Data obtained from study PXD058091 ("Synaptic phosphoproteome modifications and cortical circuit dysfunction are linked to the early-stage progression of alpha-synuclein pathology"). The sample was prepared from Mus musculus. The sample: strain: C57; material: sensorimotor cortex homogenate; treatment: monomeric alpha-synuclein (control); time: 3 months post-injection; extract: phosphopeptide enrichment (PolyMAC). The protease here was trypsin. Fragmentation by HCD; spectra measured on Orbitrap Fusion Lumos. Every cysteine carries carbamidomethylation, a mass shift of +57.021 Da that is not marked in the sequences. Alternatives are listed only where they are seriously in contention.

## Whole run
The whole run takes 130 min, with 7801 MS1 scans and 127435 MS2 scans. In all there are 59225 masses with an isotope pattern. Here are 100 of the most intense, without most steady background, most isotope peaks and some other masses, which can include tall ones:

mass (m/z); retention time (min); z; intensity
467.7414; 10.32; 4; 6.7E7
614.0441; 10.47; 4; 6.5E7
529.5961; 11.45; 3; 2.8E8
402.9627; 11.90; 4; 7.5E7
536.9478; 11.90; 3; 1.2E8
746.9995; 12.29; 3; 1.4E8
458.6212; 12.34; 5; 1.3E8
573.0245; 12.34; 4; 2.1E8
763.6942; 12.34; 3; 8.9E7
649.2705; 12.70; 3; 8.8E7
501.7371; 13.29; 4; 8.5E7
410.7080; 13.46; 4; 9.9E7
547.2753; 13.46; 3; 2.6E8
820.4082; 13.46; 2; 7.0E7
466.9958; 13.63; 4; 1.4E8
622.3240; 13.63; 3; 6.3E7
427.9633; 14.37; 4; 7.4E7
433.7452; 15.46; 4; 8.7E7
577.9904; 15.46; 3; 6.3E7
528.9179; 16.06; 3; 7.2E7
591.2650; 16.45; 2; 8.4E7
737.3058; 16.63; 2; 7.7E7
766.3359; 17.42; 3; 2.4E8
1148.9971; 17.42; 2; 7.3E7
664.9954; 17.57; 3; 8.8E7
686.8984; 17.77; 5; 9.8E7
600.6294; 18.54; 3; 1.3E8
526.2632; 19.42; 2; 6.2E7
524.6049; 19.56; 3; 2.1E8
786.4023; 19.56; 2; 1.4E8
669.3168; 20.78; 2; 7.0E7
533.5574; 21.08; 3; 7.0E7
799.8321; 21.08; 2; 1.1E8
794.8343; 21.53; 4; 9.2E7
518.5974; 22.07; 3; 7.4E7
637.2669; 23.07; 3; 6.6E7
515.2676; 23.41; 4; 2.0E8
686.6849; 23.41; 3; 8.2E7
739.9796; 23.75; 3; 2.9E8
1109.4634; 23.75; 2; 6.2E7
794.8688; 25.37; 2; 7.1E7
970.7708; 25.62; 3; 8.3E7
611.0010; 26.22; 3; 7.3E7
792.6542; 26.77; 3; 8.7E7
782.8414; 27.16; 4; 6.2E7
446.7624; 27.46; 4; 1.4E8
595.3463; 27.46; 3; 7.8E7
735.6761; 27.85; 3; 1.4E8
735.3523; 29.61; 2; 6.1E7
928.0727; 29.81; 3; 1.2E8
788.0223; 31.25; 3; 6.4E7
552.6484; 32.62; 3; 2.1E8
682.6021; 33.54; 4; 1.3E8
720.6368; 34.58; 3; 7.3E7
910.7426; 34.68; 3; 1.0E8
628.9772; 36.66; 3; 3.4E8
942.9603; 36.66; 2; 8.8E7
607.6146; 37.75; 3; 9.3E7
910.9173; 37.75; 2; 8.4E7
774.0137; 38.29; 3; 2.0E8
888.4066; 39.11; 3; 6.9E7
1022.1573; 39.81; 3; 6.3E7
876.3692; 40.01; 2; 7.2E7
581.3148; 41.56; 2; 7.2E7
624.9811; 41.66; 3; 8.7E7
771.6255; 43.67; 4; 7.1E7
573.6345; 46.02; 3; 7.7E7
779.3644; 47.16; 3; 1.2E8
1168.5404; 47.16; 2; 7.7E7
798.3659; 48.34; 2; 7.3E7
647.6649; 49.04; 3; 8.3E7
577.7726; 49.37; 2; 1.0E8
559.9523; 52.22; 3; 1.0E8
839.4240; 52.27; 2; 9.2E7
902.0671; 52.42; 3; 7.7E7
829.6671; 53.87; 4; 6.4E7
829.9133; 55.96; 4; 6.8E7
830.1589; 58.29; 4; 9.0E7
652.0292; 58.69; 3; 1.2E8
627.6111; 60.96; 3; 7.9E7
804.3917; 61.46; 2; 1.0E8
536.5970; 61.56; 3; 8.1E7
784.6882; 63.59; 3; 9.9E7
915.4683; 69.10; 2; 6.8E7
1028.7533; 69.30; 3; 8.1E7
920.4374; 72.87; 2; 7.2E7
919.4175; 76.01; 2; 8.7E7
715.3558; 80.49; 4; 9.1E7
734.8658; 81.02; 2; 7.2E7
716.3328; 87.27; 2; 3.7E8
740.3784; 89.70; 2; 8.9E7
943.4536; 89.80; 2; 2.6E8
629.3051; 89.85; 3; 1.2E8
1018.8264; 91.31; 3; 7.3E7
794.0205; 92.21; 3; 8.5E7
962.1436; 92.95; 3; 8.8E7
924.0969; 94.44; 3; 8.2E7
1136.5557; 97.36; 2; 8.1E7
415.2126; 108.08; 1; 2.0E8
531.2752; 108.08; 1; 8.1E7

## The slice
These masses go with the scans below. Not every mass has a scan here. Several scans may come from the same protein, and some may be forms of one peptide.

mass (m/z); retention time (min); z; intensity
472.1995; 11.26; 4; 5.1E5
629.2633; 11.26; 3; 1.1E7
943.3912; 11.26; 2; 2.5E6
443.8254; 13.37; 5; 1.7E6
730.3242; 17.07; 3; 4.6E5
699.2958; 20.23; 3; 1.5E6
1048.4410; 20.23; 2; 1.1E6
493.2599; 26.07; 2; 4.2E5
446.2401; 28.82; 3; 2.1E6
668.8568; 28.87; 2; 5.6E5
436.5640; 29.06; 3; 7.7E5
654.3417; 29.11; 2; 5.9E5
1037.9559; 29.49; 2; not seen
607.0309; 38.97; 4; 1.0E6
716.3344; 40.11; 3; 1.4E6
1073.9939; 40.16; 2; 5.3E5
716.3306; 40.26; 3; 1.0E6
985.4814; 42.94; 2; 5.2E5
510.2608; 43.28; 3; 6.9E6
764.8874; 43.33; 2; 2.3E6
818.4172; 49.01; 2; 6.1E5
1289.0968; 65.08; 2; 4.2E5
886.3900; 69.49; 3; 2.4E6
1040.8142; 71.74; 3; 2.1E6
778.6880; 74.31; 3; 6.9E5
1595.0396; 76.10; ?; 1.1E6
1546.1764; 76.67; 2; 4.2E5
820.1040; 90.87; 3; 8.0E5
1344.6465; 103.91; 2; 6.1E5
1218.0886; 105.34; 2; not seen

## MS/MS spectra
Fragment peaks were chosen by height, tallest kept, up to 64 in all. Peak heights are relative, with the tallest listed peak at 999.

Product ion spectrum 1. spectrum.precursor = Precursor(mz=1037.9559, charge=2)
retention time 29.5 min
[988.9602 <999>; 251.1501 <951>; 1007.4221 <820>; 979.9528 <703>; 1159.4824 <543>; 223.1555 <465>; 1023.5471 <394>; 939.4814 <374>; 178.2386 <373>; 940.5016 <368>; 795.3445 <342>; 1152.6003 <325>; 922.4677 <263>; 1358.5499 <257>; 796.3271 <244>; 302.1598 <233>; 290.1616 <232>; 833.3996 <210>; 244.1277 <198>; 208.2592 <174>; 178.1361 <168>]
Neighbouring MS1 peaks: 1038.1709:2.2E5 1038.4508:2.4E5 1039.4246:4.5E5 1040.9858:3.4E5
Match: HLS[Phospho]STSDDEPLSSVNHAAK
Estimated confidence: doubtful
Also possible: HLSSTS[Phospho]DDEPLSSVNHAAK, doubtful; HLSS[Phospho]TSDDEPLSSVNHAAK, doubtful; HLSST[Phospho]SDDEPLSSVNHAAK, doubtful
The doubt is over which residue is modified.
Assignments (first sequence):
m/z 988.9602: parent-98^2
m/z 251.1501: b2
m/z 223.1555: a2
m/z 1023.5471: y10
m/z 1152.6003: y11

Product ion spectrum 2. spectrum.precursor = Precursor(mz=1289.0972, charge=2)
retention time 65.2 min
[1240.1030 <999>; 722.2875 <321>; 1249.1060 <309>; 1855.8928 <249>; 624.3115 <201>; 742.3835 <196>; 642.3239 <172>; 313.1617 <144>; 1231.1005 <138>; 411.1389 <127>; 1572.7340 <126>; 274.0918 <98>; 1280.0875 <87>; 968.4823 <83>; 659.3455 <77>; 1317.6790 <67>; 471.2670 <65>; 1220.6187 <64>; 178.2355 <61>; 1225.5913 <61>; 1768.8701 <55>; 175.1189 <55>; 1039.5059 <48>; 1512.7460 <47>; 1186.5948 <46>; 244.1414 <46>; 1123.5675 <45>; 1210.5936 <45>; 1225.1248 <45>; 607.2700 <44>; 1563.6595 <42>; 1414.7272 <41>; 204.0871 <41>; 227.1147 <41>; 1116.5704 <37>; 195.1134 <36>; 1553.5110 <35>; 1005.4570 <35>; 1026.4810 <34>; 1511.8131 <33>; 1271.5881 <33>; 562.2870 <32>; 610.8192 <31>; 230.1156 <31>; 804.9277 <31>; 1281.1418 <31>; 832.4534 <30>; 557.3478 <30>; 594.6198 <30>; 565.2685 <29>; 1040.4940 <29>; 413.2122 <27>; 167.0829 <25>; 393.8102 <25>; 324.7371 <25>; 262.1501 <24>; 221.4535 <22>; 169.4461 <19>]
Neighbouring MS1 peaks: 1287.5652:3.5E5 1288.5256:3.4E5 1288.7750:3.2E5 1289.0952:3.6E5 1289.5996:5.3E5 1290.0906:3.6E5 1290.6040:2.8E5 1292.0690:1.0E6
Match: SRS[Phospho]PVDSPVPASMFAPEPSSPGAAR
Estimated confidence: confident
Assignments:
m/z 1240.1030: parent-98^2
m/z 722.2875: b6
m/z 1855.8928: y19
m/z 624.3115: b6-98
m/z 742.3835: y8
m/z 313.1617: b3-98
m/z 411.1389: b3
m/z 1572.7340: y16
m/z 1280.0875: parent-18^2
m/z 968.4823: y10
m/z 471.2670: y5
m/z 1768.8701: y18
m/z 175.1189: y1
m/z 1039.5059: y11
m/z 1186.5948: y12
m/z 244.1414: b2
m/z 607.2700: b5
m/z 227.1147: b2-17
m/z 1005.4570: b9
m/z 1026.4810: y21-18^2

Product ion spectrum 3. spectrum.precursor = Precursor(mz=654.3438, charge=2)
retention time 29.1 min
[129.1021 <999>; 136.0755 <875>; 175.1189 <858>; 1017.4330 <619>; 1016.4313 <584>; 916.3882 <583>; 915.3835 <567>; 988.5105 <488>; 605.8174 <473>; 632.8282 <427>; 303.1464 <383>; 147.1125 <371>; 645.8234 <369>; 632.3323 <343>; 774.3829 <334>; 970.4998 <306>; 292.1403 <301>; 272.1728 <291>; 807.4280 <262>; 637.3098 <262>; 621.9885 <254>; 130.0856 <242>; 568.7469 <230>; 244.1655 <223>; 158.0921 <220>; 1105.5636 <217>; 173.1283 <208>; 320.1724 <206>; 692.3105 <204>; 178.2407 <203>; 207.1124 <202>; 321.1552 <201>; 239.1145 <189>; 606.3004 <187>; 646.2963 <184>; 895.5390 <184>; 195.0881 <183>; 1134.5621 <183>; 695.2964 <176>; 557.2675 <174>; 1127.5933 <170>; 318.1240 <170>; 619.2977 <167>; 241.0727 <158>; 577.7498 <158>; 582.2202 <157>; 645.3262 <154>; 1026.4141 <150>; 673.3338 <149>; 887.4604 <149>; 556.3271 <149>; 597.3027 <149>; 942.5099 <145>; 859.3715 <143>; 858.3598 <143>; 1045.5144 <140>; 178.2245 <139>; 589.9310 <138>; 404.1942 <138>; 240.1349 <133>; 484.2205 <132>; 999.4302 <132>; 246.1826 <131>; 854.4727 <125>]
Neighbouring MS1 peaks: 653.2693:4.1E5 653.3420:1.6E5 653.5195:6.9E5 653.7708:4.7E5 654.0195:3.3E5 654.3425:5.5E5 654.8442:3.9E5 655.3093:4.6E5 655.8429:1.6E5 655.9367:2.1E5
Match: YRTITTAYYR
Estimated confidence: confident
Assignments:
m/z 136.0755: imm(Y)
m/z 175.1189: y1
m/z 988.5105: y8
m/z 303.1464: b2-17
m/z 645.8234: parent-17^2
m/z 774.3829: y6
m/z 970.4998: b8
m/z 807.4280: b7
m/z 158.0921: y1-17
m/z 320.1724: b2
m/z 321.1552: y2-17
m/z 1127.5933: y9-17
m/z 673.3338: y5
m/z 887.4604: y7
m/z 942.5099: a8
m/z 404.1942: b3-17
m/z 484.2205: y3-17

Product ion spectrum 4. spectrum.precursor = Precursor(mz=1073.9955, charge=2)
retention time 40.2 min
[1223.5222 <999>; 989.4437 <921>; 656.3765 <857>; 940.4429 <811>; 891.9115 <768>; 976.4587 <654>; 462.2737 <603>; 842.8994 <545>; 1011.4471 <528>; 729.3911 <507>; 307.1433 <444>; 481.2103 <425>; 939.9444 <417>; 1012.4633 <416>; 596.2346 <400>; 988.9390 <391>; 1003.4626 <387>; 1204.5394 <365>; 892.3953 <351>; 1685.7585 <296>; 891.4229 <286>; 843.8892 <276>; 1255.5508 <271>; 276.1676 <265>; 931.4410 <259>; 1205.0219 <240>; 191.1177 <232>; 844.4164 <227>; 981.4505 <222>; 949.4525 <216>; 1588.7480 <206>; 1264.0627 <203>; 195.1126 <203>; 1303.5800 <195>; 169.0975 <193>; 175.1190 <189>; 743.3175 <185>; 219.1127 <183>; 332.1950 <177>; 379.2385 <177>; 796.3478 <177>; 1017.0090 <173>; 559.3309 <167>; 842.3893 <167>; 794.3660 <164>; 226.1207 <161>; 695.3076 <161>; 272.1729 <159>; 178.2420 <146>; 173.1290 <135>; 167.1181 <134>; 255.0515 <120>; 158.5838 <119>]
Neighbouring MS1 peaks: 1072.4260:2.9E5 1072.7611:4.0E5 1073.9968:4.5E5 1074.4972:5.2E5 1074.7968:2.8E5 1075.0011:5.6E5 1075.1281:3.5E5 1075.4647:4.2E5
Match: VAPPPPALT[Phospho]PDSQTVDSSCK
Estimated confidence: confident
Assignments:
m/z 1223.5222: y11
m/z 940.4429: y18-98^2 M+1
m/z 462.2737: b5
m/z 842.8994: y16-98^2
m/z 1011.4471: y9
m/z 307.1433: y2
m/z 481.2103: y4
m/z 939.9444: y18-98^2
m/z 596.2346: y5
m/z 988.9390: y18^2
m/z 891.4229: y17-98^2
m/z 379.2385: internal PPAL
m/z 796.3478: y7
m/z 559.3309: b6
m/z 794.3660: y15-98^2
m/z 695.3076: y6

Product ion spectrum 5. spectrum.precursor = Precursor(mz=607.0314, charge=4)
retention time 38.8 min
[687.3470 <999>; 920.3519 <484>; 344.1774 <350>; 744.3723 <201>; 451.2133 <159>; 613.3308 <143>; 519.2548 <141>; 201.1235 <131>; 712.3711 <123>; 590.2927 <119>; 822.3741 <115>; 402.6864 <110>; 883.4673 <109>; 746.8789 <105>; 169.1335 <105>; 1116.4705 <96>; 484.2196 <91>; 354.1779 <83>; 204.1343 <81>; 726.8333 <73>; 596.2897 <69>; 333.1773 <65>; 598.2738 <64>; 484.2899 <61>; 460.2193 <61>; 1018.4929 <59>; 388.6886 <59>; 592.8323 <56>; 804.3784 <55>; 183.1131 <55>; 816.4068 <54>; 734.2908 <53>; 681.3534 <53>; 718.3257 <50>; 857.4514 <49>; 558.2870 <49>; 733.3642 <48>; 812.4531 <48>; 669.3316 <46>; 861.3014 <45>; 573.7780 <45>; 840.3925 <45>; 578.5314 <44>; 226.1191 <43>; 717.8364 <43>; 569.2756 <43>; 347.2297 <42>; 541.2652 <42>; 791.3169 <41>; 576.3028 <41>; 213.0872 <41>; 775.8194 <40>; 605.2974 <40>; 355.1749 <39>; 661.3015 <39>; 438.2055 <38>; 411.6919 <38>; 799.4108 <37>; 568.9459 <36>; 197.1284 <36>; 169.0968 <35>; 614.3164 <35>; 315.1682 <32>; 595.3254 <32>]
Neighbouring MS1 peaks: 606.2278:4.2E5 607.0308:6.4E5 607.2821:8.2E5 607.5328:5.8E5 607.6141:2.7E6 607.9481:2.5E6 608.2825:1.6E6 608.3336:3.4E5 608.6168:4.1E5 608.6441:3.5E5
Match: EVDKNLKESS[Phospho]DENLMEHSLK
Estimated confidence: tentative
Also possible: EVDKNLKES[Phospho]SDENLMEHSLK, tentative
The doubt is over which residue is modified.
Assignments (first sequence):
m/z 744.3723: y6
m/z 613.3308: y5
m/z 201.1235: a2
m/z 484.2899: y4
m/z 681.3534: b6-18
m/z 857.4514: y7
m/z 347.2297: y3
m/z 791.3169: y13-17^2
m/z 775.8194: b13-18^2
m/z 595.3254: y5-18

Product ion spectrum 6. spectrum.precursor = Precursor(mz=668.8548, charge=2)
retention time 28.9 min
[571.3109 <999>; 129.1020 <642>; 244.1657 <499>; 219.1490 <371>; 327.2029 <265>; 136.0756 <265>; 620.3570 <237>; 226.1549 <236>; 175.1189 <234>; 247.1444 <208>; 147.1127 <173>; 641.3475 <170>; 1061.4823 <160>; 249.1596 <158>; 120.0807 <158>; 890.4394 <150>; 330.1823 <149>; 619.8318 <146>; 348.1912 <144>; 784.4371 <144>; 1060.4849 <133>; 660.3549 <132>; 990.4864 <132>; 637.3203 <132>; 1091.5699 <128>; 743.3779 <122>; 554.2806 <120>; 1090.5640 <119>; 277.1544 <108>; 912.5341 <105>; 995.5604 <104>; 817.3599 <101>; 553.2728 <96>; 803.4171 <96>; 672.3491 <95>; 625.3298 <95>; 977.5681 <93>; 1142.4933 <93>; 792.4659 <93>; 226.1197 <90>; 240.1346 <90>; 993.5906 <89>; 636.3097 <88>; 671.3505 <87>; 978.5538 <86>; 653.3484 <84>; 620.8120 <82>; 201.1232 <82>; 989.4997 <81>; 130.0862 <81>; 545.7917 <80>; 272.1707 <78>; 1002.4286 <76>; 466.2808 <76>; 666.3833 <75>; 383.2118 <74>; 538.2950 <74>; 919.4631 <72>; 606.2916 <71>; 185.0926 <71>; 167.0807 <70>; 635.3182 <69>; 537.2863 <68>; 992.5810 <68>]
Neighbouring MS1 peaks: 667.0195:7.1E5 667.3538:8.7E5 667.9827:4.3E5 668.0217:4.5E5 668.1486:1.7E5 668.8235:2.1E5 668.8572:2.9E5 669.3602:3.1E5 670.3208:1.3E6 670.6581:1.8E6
Match: VFTVSHIKT[Phospho]PK
Estimated confidence: confident
Assignments:
m/z 129.1020: y1-18
m/z 244.1657: y2
m/z 219.1490: a2
m/z 327.2029: y3-98
m/z 226.1549: y2-18
m/z 247.1444: b2
m/z 147.1127: y1
m/z 120.0807: imm(F)
m/z 890.4394: y7
m/z 330.1823: b3-18
m/z 348.1912: b3
m/z 784.4371: b7
m/z 1091.5699: y9 M+1
m/z 1090.5640: y9
m/z 912.5341: b8
m/z 995.5604: b9-98
m/z 553.2728: y4
m/z 803.4171: y6
m/z 792.4659: y7-98
m/z 671.3505: b6
m/z 653.3484: b6-18
m/z 130.0862: y1-17
m/z 545.7917: y9^2
m/z 992.5810: y9-98

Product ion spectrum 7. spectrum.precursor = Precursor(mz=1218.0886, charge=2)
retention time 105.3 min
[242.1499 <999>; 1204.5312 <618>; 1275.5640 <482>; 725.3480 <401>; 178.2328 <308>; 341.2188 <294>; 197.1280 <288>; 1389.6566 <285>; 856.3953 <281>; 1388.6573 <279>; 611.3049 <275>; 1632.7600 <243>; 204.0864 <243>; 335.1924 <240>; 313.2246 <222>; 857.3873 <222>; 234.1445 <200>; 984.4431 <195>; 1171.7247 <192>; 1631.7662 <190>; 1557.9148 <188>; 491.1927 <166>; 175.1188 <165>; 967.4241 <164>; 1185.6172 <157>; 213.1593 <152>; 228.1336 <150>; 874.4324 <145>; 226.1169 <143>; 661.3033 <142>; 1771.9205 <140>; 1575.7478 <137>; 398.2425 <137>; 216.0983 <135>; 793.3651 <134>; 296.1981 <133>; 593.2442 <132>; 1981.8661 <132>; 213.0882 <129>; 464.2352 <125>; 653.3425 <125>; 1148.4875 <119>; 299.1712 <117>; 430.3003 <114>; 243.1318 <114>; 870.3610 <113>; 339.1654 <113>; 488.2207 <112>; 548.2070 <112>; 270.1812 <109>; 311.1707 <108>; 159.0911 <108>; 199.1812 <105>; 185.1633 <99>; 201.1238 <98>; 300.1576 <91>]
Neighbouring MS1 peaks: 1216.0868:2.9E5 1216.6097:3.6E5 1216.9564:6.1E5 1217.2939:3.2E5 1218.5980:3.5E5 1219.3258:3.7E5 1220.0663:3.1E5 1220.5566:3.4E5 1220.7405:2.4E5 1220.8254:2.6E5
Match: GALVLGYEGWLAGYQMNFETSK via the M+1 peak
Estimated confidence: tentative
Assignments:
m/z 242.1499: b3
m/z 1204.5312: y10
m/z 1275.5640: y11
m/z 725.3480: y6
m/z 341.2188: b4
m/z 1389.6566: y12 M+1
m/z 856.3953: y7
m/z 1388.6573: y12
m/z 611.3049: y5
m/z 1632.7600: y14 M+1
m/z 335.1924: y3
m/z 313.2246: a4
m/z 234.1445: y2
m/z 984.4431: y8
m/z 1631.7662: y14
m/z 967.4241: y8-17
m/z 213.1593: internal LV
m/z 464.2352: y4
m/z 270.1812: internal VLG
m/z 159.0911: imm(W)
m/z 185.1633: internal LV-28

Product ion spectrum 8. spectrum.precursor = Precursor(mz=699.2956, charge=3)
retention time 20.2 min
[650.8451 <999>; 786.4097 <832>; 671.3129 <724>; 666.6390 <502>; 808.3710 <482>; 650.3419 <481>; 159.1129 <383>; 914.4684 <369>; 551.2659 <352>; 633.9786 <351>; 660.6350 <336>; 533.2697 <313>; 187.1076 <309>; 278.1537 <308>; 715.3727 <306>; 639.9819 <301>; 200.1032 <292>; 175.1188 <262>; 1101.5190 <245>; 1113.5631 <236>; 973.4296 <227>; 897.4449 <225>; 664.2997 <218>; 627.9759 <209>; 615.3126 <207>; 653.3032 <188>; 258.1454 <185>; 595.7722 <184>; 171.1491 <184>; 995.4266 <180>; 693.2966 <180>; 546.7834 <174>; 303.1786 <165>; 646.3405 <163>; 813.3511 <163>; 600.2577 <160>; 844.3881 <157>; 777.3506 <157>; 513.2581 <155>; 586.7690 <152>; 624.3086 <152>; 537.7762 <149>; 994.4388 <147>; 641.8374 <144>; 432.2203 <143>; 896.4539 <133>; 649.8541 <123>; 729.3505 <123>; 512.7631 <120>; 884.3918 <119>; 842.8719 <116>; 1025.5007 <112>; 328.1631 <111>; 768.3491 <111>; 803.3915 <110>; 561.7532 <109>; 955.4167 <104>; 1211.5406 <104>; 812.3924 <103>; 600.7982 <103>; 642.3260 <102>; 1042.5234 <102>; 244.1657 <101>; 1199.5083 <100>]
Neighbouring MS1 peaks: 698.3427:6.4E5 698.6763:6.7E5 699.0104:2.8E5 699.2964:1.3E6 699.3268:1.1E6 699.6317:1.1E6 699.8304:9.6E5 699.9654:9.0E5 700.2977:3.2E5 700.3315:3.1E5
Match: [Gln->pyro-Glu]-QQESSQEPPEEDQDVDPR
Estimated confidence: fairly confident
Assignments:
m/z 175.1188: y1
m/z 973.4296: y8
m/z 693.2966: parent-18^3
m/z 600.2577: y10^2
m/z 844.3881: y7
m/z 777.3506: y13^2
m/z 729.3505: y6
m/z 768.3491: y13-18^2
m/z 955.4167: y8-18
m/z 1199.5083: y10

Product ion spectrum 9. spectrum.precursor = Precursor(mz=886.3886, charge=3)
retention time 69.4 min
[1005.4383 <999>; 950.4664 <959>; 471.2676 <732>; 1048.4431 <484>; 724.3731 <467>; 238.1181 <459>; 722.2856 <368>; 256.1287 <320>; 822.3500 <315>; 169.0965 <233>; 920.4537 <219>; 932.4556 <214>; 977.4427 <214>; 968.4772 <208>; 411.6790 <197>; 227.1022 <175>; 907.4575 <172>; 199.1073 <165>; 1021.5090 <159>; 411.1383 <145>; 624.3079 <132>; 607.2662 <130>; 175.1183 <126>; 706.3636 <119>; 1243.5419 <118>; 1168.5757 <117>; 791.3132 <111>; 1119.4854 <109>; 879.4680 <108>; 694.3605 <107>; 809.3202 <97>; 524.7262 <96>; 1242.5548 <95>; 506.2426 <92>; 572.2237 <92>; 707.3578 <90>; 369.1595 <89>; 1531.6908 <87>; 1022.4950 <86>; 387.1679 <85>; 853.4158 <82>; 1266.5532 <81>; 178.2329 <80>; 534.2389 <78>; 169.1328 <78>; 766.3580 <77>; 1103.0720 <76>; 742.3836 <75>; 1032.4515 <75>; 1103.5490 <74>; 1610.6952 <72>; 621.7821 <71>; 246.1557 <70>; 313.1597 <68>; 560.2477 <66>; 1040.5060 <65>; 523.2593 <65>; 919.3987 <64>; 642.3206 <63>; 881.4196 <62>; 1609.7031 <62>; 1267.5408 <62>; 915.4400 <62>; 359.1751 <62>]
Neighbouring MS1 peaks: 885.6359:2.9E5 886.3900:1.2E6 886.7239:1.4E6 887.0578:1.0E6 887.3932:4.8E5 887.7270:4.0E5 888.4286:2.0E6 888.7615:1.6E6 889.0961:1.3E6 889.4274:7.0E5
Compared with scan 2, the neutral mass is about 79.96 Da heavier. Shared peaks include scan 2's b3, b5, b6, b9, y1 and y5. Moved by the same mass: that scan's y8 to 822.3500, y10 to 1048.4431, y11 to 1119.4854, y12 to 1266.5532.
Match: SRS[Phospho]PVDSPVPASMFAPEPSS[Phospho]PGAAR
Estimated confidence: leaning
Also possible: SRS[Phospho]PVDSPVPASMFAPEPS[Phospho]SPGAAR, doubtful; S[Phospho]RSPVDSPVPASMFAPEPSS[Phospho]PGAAR, doubtful
The doubt is over which residue is modified.
Assignments (first sequence):
m/z 1005.4383: b9
m/z 950.4664: y10-98
m/z 471.2676: y5
m/z 1048.4431: y10
m/z 724.3731: y8-98
m/z 238.1181: internal PAS-18
m/z 722.2856: b6
m/z 256.1287: internal PAS
m/z 822.3500: y8
m/z 169.0965: internal PA
m/z 977.4427: a9
m/z 411.6790: y8^2
m/z 227.1022: internal PE
m/z 907.4575: b9-98
m/z 199.1073: internal PE-28
m/z 1021.5090: y11-98
m/z 411.1383: b3
m/z 624.3079: b6-98
m/z 607.2662: b5
m/z 175.1183: y1
m/z 1243.5419: b12-17
m/z 1168.5757: y12-98
m/z 791.3132: b7-18
m/z 1119.4854: y11
m/z 809.3202: b7
m/z 524.7262: y10^2
m/z 1242.5548: b12-18
m/z 387.1679: internal PASM
m/z 853.4158: y9-98
m/z 1266.5532: y12
m/z 534.2389: internal PASMF
m/z 1610.6952: b15 M+1
m/z 621.7821: b12-18^2
m/z 246.1557: y2
m/z 313.1597: b3-98
m/z 560.2477: y11^2
m/z 1609.7031: b15

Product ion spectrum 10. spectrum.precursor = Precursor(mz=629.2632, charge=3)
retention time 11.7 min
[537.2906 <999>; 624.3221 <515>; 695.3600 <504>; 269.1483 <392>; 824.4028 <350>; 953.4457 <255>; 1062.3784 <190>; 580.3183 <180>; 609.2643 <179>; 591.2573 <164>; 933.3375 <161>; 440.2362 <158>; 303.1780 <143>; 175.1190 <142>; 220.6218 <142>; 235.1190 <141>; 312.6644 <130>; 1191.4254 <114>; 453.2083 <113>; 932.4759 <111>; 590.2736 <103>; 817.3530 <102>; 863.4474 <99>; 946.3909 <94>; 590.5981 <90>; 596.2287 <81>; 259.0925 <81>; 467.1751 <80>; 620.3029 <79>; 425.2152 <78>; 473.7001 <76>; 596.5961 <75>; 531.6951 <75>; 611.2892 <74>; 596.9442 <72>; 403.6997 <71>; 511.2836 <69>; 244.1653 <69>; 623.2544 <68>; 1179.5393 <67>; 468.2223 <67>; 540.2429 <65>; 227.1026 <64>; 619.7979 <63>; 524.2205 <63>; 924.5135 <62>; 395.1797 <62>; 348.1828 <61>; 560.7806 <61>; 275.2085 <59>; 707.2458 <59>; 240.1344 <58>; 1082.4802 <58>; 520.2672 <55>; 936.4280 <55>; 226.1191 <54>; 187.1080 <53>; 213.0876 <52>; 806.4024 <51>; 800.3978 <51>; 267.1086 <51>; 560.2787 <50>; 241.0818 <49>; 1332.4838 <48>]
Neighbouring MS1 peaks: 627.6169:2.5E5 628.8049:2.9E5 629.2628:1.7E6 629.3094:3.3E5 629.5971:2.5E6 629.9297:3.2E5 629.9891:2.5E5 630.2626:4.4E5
Match: VSEHSS[Phospho]PEEEASPHQR
Estimated confidence: fairly confident
Assignments:
m/z 537.2906: y4
m/z 624.3221: y5
m/z 695.3600: y6
m/z 269.1483: y4^2
m/z 824.4028: y7
m/z 953.4457: y8
m/z 1062.3784: b9
m/z 609.2643: b6-98
m/z 933.3375: b8
m/z 440.2362: y3
m/z 303.1780: y2
m/z 175.1190: y1
m/z 220.6218: y3^2
m/z 235.1190: internal PH
m/z 312.6644: y5^2
m/z 1191.4254: b10
m/z 453.2083: b4
m/z 590.2736: y10^2
m/z 259.0925: internal EE
m/z 467.1751: b8^2
m/z 425.2152: a4
m/z 531.6951: b9^2
m/z 403.6997: y7-18^2
m/z 623.2544: parent-18^3
m/z 1179.5393: y10
m/z 468.2223: y8-18^2
m/z 540.2429: b5
m/z 227.1026: internal PE
m/z 348.1828: y6^2
m/z 707.2458: b6
m/z 1082.4802: y9
m/z 520.2672: y4-17
m/z 187.1080: b2
m/z 267.1086: internal EH
m/z 241.0818: internal EE-18

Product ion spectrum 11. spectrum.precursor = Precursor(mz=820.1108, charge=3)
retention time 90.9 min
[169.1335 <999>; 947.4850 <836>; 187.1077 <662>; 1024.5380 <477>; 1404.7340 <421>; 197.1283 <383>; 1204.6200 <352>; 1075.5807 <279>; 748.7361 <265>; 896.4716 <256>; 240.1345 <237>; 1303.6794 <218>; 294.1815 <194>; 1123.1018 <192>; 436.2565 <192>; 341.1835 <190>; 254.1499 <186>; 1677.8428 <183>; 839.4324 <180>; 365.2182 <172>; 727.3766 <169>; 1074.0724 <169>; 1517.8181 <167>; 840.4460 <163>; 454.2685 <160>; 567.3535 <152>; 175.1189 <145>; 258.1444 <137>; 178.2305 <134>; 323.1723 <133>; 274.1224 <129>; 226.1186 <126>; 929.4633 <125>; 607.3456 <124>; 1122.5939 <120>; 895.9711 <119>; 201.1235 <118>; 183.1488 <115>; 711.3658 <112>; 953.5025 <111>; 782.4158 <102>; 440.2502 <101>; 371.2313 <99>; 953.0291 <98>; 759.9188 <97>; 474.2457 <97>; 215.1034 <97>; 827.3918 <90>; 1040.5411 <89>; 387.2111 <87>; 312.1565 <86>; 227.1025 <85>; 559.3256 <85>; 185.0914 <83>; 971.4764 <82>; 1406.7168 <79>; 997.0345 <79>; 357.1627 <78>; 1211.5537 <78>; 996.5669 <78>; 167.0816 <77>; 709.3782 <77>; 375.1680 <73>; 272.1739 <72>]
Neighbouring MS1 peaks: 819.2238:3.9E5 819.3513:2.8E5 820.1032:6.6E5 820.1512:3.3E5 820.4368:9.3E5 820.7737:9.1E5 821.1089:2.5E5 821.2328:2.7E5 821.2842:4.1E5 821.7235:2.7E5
Match: DVPVGSIICITVEKPQDIEAFK
Estimated confidence: fairly confident
Assignments:
m/z 169.1335: internal VP-28
m/z 947.4850: y8
m/z 187.1077: a2
m/z 1024.5380: y18^2
m/z 1404.7340: y12
m/z 197.1283: internal VP
m/z 1204.6200: y10
m/z 1075.5807: y9
m/z 748.7361: y20^3
m/z 240.1345: internal EK-18
m/z 1303.6794: y11
m/z 294.1815: y2
m/z 1123.1018: y20^2 M+1
m/z 341.1835: internal PVGS
m/z 254.1499: internal PVG
m/z 1677.8428: y14
m/z 839.4324: y14^2
m/z 365.2182: y3
m/z 1074.0724: y19^2
m/z 1517.8181: y13
m/z 454.2685: internal VEKP
m/z 567.3535: internal PVGSII
m/z 258.1444: internal EK
m/z 274.1224: internal IC
m/z 226.1186: internal PQ
m/z 929.4633: y8-18
m/z 607.3456: y5
m/z 1122.5939: y20^2
m/z 895.9711: y15^2
m/z 201.1235: internal SI
m/z 371.2313: internal GSII
m/z 474.2457: y8^2
m/z 215.1034: b2
m/z 312.1565: b3
m/z 375.1680: internal CIT

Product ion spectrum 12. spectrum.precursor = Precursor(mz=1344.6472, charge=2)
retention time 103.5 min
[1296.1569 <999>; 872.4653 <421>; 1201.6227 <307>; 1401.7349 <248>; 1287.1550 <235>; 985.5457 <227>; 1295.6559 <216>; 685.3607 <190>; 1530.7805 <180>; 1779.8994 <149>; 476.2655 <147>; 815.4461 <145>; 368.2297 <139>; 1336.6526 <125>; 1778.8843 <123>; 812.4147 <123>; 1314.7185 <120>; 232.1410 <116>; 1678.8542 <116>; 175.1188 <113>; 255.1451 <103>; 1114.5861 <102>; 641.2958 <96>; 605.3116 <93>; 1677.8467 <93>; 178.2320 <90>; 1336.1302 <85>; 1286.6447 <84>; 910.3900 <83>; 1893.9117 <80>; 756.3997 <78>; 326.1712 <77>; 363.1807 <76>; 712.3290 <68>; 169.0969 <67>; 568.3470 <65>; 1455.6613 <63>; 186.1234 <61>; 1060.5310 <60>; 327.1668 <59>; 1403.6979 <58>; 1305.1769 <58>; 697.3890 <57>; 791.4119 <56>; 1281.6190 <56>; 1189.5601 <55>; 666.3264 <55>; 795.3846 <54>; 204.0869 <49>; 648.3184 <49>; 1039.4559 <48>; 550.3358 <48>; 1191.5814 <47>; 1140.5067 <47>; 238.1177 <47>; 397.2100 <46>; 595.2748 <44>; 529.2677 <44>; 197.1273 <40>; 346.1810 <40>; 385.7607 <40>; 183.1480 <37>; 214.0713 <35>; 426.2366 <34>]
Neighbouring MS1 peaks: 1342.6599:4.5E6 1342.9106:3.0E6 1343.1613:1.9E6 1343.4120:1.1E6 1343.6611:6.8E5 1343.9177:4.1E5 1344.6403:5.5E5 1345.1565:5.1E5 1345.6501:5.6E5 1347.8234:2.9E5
Match: KGS[Phospho]LSIEDTFESISELGPLELMGR
Estimated confidence: leaning
Also possible: KGSLS[Phospho]IEDTFESISELGPLELMGR, doubtful
The doubt is over which residue is modified.
Assignments (first sequence):
m/z 872.4653: y8
m/z 1201.6227: y11
m/z 1401.7349: y13
m/z 985.5457: y9
m/z 1295.6559: parent-98^2
m/z 1530.7805: y14
m/z 1779.8994: y16 M+1
m/z 476.2655: y4
m/z 815.4461: y7
m/z 368.2297: b4-98
m/z 1778.8843: y16
m/z 812.4147: b8-98
m/z 1314.7185: y12
m/z 232.1410: y2
m/z 1678.8542: y15 M+1
m/z 175.1188: y1
m/z 255.1451: b3-98
m/z 1114.5861: y10
m/z 605.3116: y5
m/z 1677.8467: y15
m/z 1336.1302: parent-17^2
m/z 910.3900: b8
m/z 1893.9117: y17
m/z 363.1807: y3
m/z 169.0969: b2-17
m/z 568.3470: b6-98
m/z 186.1234: b2
m/z 1060.5310: b10-98
m/z 697.3890: b7-98
m/z 1189.5601: b11-98
m/z 666.3264: b6
m/z 648.3184: b6-18
m/z 1140.5067: b10-18
m/z 397.2100: internal ELGP

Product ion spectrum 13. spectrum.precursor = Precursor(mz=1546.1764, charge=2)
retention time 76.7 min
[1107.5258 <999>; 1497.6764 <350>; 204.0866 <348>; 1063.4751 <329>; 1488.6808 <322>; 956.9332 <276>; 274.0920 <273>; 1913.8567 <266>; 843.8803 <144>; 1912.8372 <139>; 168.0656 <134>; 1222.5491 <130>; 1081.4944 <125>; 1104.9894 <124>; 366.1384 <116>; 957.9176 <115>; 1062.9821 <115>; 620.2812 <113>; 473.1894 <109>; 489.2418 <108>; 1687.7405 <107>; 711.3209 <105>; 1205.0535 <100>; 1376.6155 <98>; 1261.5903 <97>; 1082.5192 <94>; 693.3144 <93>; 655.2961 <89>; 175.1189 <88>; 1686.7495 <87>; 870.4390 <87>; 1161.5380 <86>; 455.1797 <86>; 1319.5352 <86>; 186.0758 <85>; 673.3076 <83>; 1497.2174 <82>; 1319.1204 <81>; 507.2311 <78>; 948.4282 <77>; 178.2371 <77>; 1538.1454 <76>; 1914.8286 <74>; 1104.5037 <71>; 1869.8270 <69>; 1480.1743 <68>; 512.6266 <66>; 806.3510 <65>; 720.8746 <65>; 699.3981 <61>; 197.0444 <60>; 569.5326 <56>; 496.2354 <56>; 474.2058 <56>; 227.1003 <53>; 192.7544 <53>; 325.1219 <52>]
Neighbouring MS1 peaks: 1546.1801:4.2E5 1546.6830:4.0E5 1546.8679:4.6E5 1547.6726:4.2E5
Match: ELDDISLT[Phospho]PDPEPTHEDPNYLMANER
Estimated confidence: fairly confident
Assignments:
m/z 1107.5258: y9
m/z 1488.6808: y12
m/z 956.9332: y16^2
m/z 1913.8567: y16 M+1
m/z 843.8803: y14^2
m/z 1912.8372: y16
m/z 1222.5491: y10
m/z 1081.4944: b10-98
m/z 1062.9821: y18^2
m/z 620.2812: y5
m/z 473.1894: b4
m/z 489.2418: y4
m/z 1687.7405: y14 M+1
m/z 655.2961: b6-18
m/z 175.1189: y1
m/z 1686.7495: y14
m/z 455.1797: b4-18
m/z 673.3076: b6
m/z 948.4282: y16-17^2
m/z 1104.5037: y19-98^2

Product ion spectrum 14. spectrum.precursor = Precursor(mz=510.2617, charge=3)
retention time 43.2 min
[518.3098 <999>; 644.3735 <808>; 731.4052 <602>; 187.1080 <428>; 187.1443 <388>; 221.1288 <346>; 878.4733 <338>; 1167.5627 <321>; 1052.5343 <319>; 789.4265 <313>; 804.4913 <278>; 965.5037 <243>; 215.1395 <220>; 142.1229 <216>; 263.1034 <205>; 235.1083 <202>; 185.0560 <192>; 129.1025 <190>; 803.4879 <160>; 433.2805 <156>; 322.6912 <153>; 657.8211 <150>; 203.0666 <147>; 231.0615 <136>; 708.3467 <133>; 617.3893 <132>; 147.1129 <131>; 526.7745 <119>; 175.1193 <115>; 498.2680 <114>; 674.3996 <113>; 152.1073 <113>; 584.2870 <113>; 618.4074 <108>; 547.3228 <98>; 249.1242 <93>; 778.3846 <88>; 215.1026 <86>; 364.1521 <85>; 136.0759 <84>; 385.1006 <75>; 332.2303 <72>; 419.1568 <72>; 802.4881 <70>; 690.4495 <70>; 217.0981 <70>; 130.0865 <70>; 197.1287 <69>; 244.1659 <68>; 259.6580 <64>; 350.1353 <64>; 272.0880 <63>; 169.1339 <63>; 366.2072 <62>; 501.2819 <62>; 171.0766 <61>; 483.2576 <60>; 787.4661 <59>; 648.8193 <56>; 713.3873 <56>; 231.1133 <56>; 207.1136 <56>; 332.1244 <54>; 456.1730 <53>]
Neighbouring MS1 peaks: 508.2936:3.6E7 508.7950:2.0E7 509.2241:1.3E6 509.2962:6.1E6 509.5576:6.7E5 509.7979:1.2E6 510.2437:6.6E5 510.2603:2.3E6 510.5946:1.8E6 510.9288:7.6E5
Match: LTFDSSFSPNTGKK
Estimated confidence: confident
Assignments:
m/z 644.3735: y6
m/z 731.4052: y7
m/z 187.1443: a2
m/z 221.1288: internal TF-28
m/z 878.4733: y8
m/z 1167.5627: y11
m/z 1052.5343: y10
m/z 965.5037: y9
m/z 215.1395: b2
m/z 263.1034: internal FD
m/z 235.1083: internal SF
m/z 185.0560: internal DS-18
m/z 129.1025: y1-18
m/z 433.2805: y4
m/z 322.6912: y6^2
m/z 657.8211: y12^2
m/z 203.0666: internal DS
m/z 708.3467: y13^2
m/z 147.1129: y1
m/z 526.7745: y10^2
m/z 498.2680: internal PNTGK
m/z 584.2870: y11^2
m/z 547.3228: y5
m/z 249.1242: internal TF
m/z 364.1521: internal TFD
m/z 332.2303: y3
m/z 217.0981: internal SF-18
m/z 130.0865: y1-17
m/z 197.1287: b2-18
m/z 350.1353: internal FDS
m/z 366.2072: y7^2
m/z 483.2576: y9^2
m/z 648.8193: y12-18^2
m/z 231.1133: internal TF-18
m/z 207.1136: internal SF-28
m/z 332.1244: internal FDS-18

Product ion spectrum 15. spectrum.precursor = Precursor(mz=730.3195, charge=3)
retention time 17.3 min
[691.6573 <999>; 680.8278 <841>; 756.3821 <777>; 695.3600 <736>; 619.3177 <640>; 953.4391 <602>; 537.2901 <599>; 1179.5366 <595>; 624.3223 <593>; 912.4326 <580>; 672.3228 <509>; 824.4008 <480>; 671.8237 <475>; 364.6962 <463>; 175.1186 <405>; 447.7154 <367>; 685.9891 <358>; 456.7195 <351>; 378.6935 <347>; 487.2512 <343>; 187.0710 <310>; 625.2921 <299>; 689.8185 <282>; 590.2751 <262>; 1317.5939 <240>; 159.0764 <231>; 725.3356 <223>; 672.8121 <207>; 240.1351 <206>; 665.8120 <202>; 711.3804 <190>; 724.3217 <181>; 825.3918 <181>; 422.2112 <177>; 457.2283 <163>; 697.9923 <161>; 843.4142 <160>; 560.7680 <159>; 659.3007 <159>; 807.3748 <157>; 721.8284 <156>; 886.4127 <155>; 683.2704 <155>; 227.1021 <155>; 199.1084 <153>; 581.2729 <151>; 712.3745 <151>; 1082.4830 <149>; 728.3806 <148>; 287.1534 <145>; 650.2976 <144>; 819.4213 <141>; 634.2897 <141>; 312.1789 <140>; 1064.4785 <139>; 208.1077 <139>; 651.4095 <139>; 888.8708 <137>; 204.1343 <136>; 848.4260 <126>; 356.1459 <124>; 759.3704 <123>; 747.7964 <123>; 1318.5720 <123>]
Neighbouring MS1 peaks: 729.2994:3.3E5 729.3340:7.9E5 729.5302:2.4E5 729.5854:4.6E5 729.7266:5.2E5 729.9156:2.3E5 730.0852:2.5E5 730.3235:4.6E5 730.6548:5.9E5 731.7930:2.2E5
Against scan 10, the neutral mass is about 303.17 Da heavier. The peaks in common include scan 10's y4, y5, y6, y7, y8, y9, y10 and y10^2. Shifted by that mass, divided by the ion's charge: scan 10's b4 to 756.3821 (b6 here), b5 to 843.4142 (b7 here), b9^2 to 683.2704 (b11^2 here).
Match: FRVSEHSS[Phospho]PEEEASPHQR
Estimated confidence: confident
Assignments:
m/z 756.3821: b6
m/z 695.3600: y6
m/z 619.3177: b5
m/z 953.4391: y8
m/z 537.2901: y4
m/z 1179.5366: y10
m/z 624.3223: y5
m/z 912.4326: b8-98
m/z 824.4008: y7
m/z 175.1186: y1
m/z 456.7195: b8-98^2
m/z 378.6935: b6^2
m/z 590.2751: y10^2
m/z 159.0764: internal AS
m/z 724.3217: parent-18^3
m/z 825.3918: b7-18
m/z 422.2112: b7^2
m/z 843.4142: b7
m/z 807.3748: y7-17
m/z 683.2704: b11^2
m/z 227.1021: internal PE
m/z 199.1084: internal PE-28
m/z 581.2729: y10-18^2
m/z 1082.4830: y9
m/z 728.3806: a6
m/z 287.1534: b2-17
m/z 634.2897: b11-98^2
m/z 1064.4785: y9-18
m/z 356.1459: internal PEE
m/z 747.7964: b12^2

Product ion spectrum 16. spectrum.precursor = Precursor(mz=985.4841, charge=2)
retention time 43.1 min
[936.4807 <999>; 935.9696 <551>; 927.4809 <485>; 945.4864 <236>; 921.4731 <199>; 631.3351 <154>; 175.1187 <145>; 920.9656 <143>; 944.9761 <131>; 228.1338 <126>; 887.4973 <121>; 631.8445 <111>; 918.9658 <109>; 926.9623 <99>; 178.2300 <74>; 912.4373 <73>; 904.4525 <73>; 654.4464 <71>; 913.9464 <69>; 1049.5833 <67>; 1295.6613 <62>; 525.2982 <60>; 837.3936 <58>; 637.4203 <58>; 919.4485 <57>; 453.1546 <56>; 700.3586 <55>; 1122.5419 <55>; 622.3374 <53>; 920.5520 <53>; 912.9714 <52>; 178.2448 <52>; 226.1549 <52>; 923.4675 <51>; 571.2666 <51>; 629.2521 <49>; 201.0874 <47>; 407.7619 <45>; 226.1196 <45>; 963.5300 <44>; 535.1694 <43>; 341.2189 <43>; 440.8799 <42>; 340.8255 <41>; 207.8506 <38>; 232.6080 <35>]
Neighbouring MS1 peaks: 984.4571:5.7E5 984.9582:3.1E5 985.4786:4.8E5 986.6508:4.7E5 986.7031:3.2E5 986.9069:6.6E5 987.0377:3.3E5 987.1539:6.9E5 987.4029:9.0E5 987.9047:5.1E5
Match: LNINSS[Phospho]PDEHEPLLRR
Estimated confidence: leaning
Also possible: LNINS[Phospho]SPDEHEPLLRR, doubtful
The doubt is over which residue is modified.
Assignments (first sequence):
m/z 936.4807: parent-98^2
m/z 631.3351: y10^2
m/z 175.1187: y1
m/z 228.1338: b2
m/z 654.4464: y5
m/z 1049.5833: y8
m/z 525.2982: y8^2
m/z 637.4203: y5-17
m/z 622.3374: y10-18^2
m/z 920.5520: y7
m/z 341.2189: b3

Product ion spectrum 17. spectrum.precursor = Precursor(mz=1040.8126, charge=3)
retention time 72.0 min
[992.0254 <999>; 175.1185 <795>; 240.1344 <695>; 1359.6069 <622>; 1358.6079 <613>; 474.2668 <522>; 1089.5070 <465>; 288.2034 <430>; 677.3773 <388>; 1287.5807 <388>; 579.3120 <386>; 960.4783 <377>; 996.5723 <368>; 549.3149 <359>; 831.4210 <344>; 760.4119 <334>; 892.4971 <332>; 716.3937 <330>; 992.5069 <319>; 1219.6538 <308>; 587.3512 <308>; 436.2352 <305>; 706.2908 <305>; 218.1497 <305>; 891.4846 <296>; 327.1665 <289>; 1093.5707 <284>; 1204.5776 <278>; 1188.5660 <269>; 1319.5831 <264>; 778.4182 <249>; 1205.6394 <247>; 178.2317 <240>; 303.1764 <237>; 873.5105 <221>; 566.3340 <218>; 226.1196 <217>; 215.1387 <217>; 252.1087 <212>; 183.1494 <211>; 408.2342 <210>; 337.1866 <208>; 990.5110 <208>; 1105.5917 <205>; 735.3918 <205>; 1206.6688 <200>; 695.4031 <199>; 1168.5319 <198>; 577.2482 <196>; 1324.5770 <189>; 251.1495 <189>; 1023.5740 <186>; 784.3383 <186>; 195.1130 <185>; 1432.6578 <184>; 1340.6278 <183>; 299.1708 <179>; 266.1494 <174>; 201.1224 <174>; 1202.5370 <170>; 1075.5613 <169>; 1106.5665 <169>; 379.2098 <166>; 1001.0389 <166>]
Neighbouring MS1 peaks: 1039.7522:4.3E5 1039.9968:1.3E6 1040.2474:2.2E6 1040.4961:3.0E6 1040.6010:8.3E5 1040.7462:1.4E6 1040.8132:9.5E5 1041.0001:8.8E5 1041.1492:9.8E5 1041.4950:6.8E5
Match: AVQHLQTISNLSENQAS[Phospho]EEEDELGELR via the M+1 peak
Estimated confidence: confident
Assignments:
m/z 175.1185: y1
m/z 1359.6069: y12-98 M+1
m/z 1358.6079: y12-98
m/z 474.2668: y4
m/z 1089.5070: y9
m/z 288.2034: y2
m/z 677.3773: b6
m/z 1287.5807: y11-98
m/z 549.3149: b5
m/z 831.4210: y7
m/z 760.4119: b7-18
m/z 716.3937: y6
m/z 587.3512: y5
m/z 436.2352: b4
m/z 778.4182: b7
m/z 408.2342: a4
m/z 299.1708: b3
m/z 1075.5613: b10-17
m/z 379.2098: internal QHL

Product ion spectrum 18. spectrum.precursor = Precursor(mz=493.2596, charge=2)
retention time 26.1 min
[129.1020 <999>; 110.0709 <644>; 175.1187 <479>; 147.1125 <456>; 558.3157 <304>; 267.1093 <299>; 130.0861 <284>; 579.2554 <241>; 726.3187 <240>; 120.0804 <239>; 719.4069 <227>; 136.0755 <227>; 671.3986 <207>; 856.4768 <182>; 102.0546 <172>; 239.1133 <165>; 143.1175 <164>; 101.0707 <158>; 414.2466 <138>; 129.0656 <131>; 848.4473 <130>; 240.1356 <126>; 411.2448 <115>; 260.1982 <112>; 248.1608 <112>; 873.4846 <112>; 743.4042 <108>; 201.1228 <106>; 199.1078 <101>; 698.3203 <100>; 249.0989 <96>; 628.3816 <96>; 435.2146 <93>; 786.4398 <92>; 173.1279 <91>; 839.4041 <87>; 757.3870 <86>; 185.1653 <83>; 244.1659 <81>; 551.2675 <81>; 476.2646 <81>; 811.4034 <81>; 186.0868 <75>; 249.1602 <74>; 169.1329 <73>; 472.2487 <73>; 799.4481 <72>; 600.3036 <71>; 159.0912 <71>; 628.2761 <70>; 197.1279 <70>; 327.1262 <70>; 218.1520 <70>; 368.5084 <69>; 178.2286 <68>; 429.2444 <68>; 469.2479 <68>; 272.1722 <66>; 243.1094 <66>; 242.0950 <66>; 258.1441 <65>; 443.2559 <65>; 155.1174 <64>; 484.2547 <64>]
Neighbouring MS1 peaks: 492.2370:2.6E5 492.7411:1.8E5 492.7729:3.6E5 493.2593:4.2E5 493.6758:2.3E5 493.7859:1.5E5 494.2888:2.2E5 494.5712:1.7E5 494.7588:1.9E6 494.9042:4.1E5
Match: HEGPSAFLK
Estimated confidence: leaning
Assignments:
m/z 129.1020: y1-18
m/z 110.0709: imm(H)
m/z 147.1125: y1
m/z 267.1093: b2
m/z 130.0861: y1-17
m/z 579.2554: b6
m/z 726.3187: b7
m/z 120.0804: imm(F)
m/z 719.4069: y7
m/z 102.0546: imm(E)
m/z 239.1133: a2
m/z 848.4473: y8
m/z 260.1982: y2
m/z 698.3203: a7
m/z 249.0989: b2-18
m/z 839.4041: b8
m/z 811.4034: a8
m/z 484.2547: parent-18^2

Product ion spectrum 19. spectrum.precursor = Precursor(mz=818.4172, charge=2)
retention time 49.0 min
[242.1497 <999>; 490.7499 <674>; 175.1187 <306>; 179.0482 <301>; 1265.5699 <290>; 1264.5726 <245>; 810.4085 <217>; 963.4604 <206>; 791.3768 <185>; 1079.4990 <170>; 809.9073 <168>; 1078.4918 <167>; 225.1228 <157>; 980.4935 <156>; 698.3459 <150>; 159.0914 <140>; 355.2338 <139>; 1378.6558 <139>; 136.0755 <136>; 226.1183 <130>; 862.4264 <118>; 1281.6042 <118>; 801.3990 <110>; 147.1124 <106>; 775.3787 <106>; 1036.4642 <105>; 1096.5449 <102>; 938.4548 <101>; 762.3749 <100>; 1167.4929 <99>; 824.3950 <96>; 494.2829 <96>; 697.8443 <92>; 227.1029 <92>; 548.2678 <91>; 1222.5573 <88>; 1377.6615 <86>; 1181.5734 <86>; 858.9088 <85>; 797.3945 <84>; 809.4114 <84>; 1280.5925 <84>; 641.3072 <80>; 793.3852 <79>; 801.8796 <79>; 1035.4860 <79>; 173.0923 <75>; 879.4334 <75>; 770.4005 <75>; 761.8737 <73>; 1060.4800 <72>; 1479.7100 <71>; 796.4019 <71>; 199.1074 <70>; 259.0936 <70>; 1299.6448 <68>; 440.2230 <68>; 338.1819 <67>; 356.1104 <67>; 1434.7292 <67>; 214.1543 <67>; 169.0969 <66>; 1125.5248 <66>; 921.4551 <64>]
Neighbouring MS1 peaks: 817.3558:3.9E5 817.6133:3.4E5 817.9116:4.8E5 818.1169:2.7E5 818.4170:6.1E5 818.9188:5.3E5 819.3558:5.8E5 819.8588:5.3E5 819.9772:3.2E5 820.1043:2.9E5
Match: LQIWDTAGQERYR
Estimated confidence: fairly confident
Also possible: LQLWDTAGQERYR, doubtful
Leucine and isoleucine cannot be told apart here.
Assignments (first sequence):
m/z 242.1497: b2
m/z 490.7499: y8^2
m/z 175.1187: y1
m/z 1265.5699: y10-17 M+1
m/z 1264.5726: y10-17
m/z 810.4085: b7-18
m/z 963.4604: y8-17
m/z 791.3768: y6-17
m/z 1079.4990: y9-17 M+1
m/z 809.9073: parent-17^2
m/z 1078.4918: y9-17
m/z 225.1228: b2-17
m/z 980.4935: y8
m/z 698.3459: y11^2 M+1
m/z 159.0914: imm(W)
m/z 355.2338: b3
m/z 1378.6558: y11-17 M+1
m/z 136.0755: imm(Y)
m/z 862.4264: y7-17
m/z 1281.6042: y10
m/z 762.3749: y12^2 M+1
m/z 494.2829: y3
m/z 697.8443: y11^2
m/z 548.2678: y9^2
m/z 1377.6615: y11-17
m/z 809.4114: parent-18^2
m/z 641.3072: y10^2
m/z 173.0923: internal TA
m/z 879.4334: y7
m/z 761.8737: y12^2
m/z 440.2230: y7^2
m/z 338.1819: y2
m/z 214.1543: a2
m/z 1125.5248: b10-17

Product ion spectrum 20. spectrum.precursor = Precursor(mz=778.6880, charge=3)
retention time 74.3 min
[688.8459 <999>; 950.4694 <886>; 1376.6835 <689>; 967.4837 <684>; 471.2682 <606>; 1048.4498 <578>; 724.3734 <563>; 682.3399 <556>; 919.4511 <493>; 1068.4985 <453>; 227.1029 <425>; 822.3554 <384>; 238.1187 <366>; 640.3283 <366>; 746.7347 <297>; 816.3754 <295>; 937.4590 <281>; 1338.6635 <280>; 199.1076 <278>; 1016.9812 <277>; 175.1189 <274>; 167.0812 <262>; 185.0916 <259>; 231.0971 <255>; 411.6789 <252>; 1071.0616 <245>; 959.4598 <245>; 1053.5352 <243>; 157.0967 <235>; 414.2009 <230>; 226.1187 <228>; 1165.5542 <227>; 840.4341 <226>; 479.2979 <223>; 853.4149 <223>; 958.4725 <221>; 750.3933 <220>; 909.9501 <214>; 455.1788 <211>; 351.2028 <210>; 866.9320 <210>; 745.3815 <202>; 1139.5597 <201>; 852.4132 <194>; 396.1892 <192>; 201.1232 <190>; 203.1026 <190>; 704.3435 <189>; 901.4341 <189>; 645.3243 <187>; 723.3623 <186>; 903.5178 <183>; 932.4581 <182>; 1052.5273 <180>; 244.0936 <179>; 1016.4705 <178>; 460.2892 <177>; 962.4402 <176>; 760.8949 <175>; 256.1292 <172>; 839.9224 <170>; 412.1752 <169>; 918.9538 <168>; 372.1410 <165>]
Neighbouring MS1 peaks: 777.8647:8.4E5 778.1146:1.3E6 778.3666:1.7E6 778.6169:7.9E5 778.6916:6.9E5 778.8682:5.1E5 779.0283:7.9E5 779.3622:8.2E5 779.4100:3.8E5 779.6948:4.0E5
Match: SPVDSPVPASMFAPEPSS[Phospho]PGAAR
Estimated confidence: leaning
Also possible: SPVDSPVPASMFAPEPS[Phospho]SPGAAR, doubtful
The doubt is over which residue is modified.
Assignments (first sequence):
m/z 950.4694: y10-98
m/z 471.2682: y5
m/z 1048.4498: y10
m/z 724.3734: y8-98
m/z 682.3399: b7
m/z 919.4511: b10-18
m/z 1068.4985: b11
m/z 822.3554: y8
m/z 238.1187: internal PAS-18
m/z 937.4590: b10
m/z 175.1189: y1
m/z 167.0812: b2-18
m/z 185.0916: b2
m/z 411.6789: y8^2
m/z 157.0967: a2
m/z 226.1187: internal PGA
m/z 853.4149: y9-98
m/z 256.1292: internal PAS

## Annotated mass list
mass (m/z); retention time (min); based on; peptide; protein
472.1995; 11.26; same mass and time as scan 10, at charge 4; VSEHSS[Phospho]PEEEASPHQR; Ppp1r1b
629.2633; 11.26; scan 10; VSEHSS[Phospho]PEEEASPHQR; Ppp1r1b
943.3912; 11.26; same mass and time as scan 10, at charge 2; VSEHSS[Phospho]PEEEASPHQR; Ppp1r1b
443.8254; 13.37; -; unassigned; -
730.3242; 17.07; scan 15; FRVSEHSS[Phospho]PEEEASPHQR; Ppp1r1b
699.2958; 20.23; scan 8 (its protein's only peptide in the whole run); [Gln->pyro-Glu]-QQESSQEPPEEDQDVDPR; Flywch1 (rests on one peptide)
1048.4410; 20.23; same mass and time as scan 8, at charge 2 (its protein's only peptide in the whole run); [Gln->pyro-Glu]-QQESSQEPPEEDQDVDPR; Flywch1 (rests on one peptide)
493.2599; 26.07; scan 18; HEGPSAFLK (uncertain); Slc25a22, if the peptide is right
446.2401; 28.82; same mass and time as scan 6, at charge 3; VFTVSHIKT[Phospho]PK; Sv2b
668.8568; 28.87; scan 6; VFTVSHIKT[Phospho]PK; Sv2b
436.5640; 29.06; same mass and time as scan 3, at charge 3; YRTITTAYYR; Rab3a (or a close relative)
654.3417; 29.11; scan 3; YRTITTAYYR; Rab3a (or a close relative)
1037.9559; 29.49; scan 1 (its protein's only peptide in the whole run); HLS[Phospho]STSDDEPLSSVNHAAK (only a guess); Cmtr1, if the peptide is right (rests on one peptide)
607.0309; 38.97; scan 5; EVDKNLKESS[Phospho]DENLMEHSLK (site uncertain); Bmpr2
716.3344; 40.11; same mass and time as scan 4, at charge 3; VAPPPPALT[Phospho]PDSQTVDSSCK; Scaf1
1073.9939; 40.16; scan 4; VAPPPPALT[Phospho]PDSQTVDSSCK; Scaf1
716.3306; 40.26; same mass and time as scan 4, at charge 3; VAPPPPALT[Phospho]PDSQTVDSSCK; Scaf1
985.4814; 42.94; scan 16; LNINSS[Phospho]PDEHEPLLRR (site uncertain); Bmpr2
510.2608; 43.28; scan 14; LTFDSSFSPNTGKK; Vdac1
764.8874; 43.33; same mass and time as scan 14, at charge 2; LTFDSSFSPNTGKK; Vdac1
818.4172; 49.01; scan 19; LQIWDTAGQERYR; Rab3a (or a close relative)
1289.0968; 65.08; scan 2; SRS[Phospho]PVDSPVPASMFAPEPSSPGAAR; Gtpbp1
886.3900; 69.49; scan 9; SRS[Phospho]PVDSPVPASMFAPEPSS[Phospho]PGAAR (site uncertain); Gtpbp1
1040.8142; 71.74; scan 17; AVQHLQTISNLSENQAS[Phospho]EEEDELGELR via the M+1 peak; Ppp1r1b
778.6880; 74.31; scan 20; SPVDSPVPASMFAPEPSS[Phospho]PGAAR (site uncertain); Gtpbp1
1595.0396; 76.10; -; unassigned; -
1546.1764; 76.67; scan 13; ELDDISLT[Phospho]PDPEPTHEDPNYLMANER; Rufy3
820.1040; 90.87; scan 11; DVPVGSIICITVEKPQDIEAFK; Dlat
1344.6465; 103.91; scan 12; KGS[Phospho]LSIEDTFESISELGPLELMGR (site uncertain); Syt12
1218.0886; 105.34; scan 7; GALVLGYEGWLAGYQMNFETSK via the M+1 peak (uncertain); Vdac1, if the peptide is right

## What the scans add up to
- Scans 2, 9 and 20: 2 peptides of GTP-binding protein 1 (Gtpbp1, O08582). These scans cover residues 6-30 of its 668 residues.
- Scans 3 and 19: 2 peptides of Ras-related protein Rab-3A (Rab3a, P63011). These scans cover residues 73-93 of its 220 residues. Each could also come from a close relative.
- Scans 5 and 16: 2 peptides of Bone morphogenetic protein receptor type-2 (Bmpr2, O35607). These scans cover residues 672-691 and 858-873 of its 1038 residues.
- Scans 10, 15 and 17: 3 peptides of Protein phosphatase 1 regulatory subunit 1B (Ppp1r1b, Q60829). These scans cover residues 39-56 and 81-107 of its 194 residues.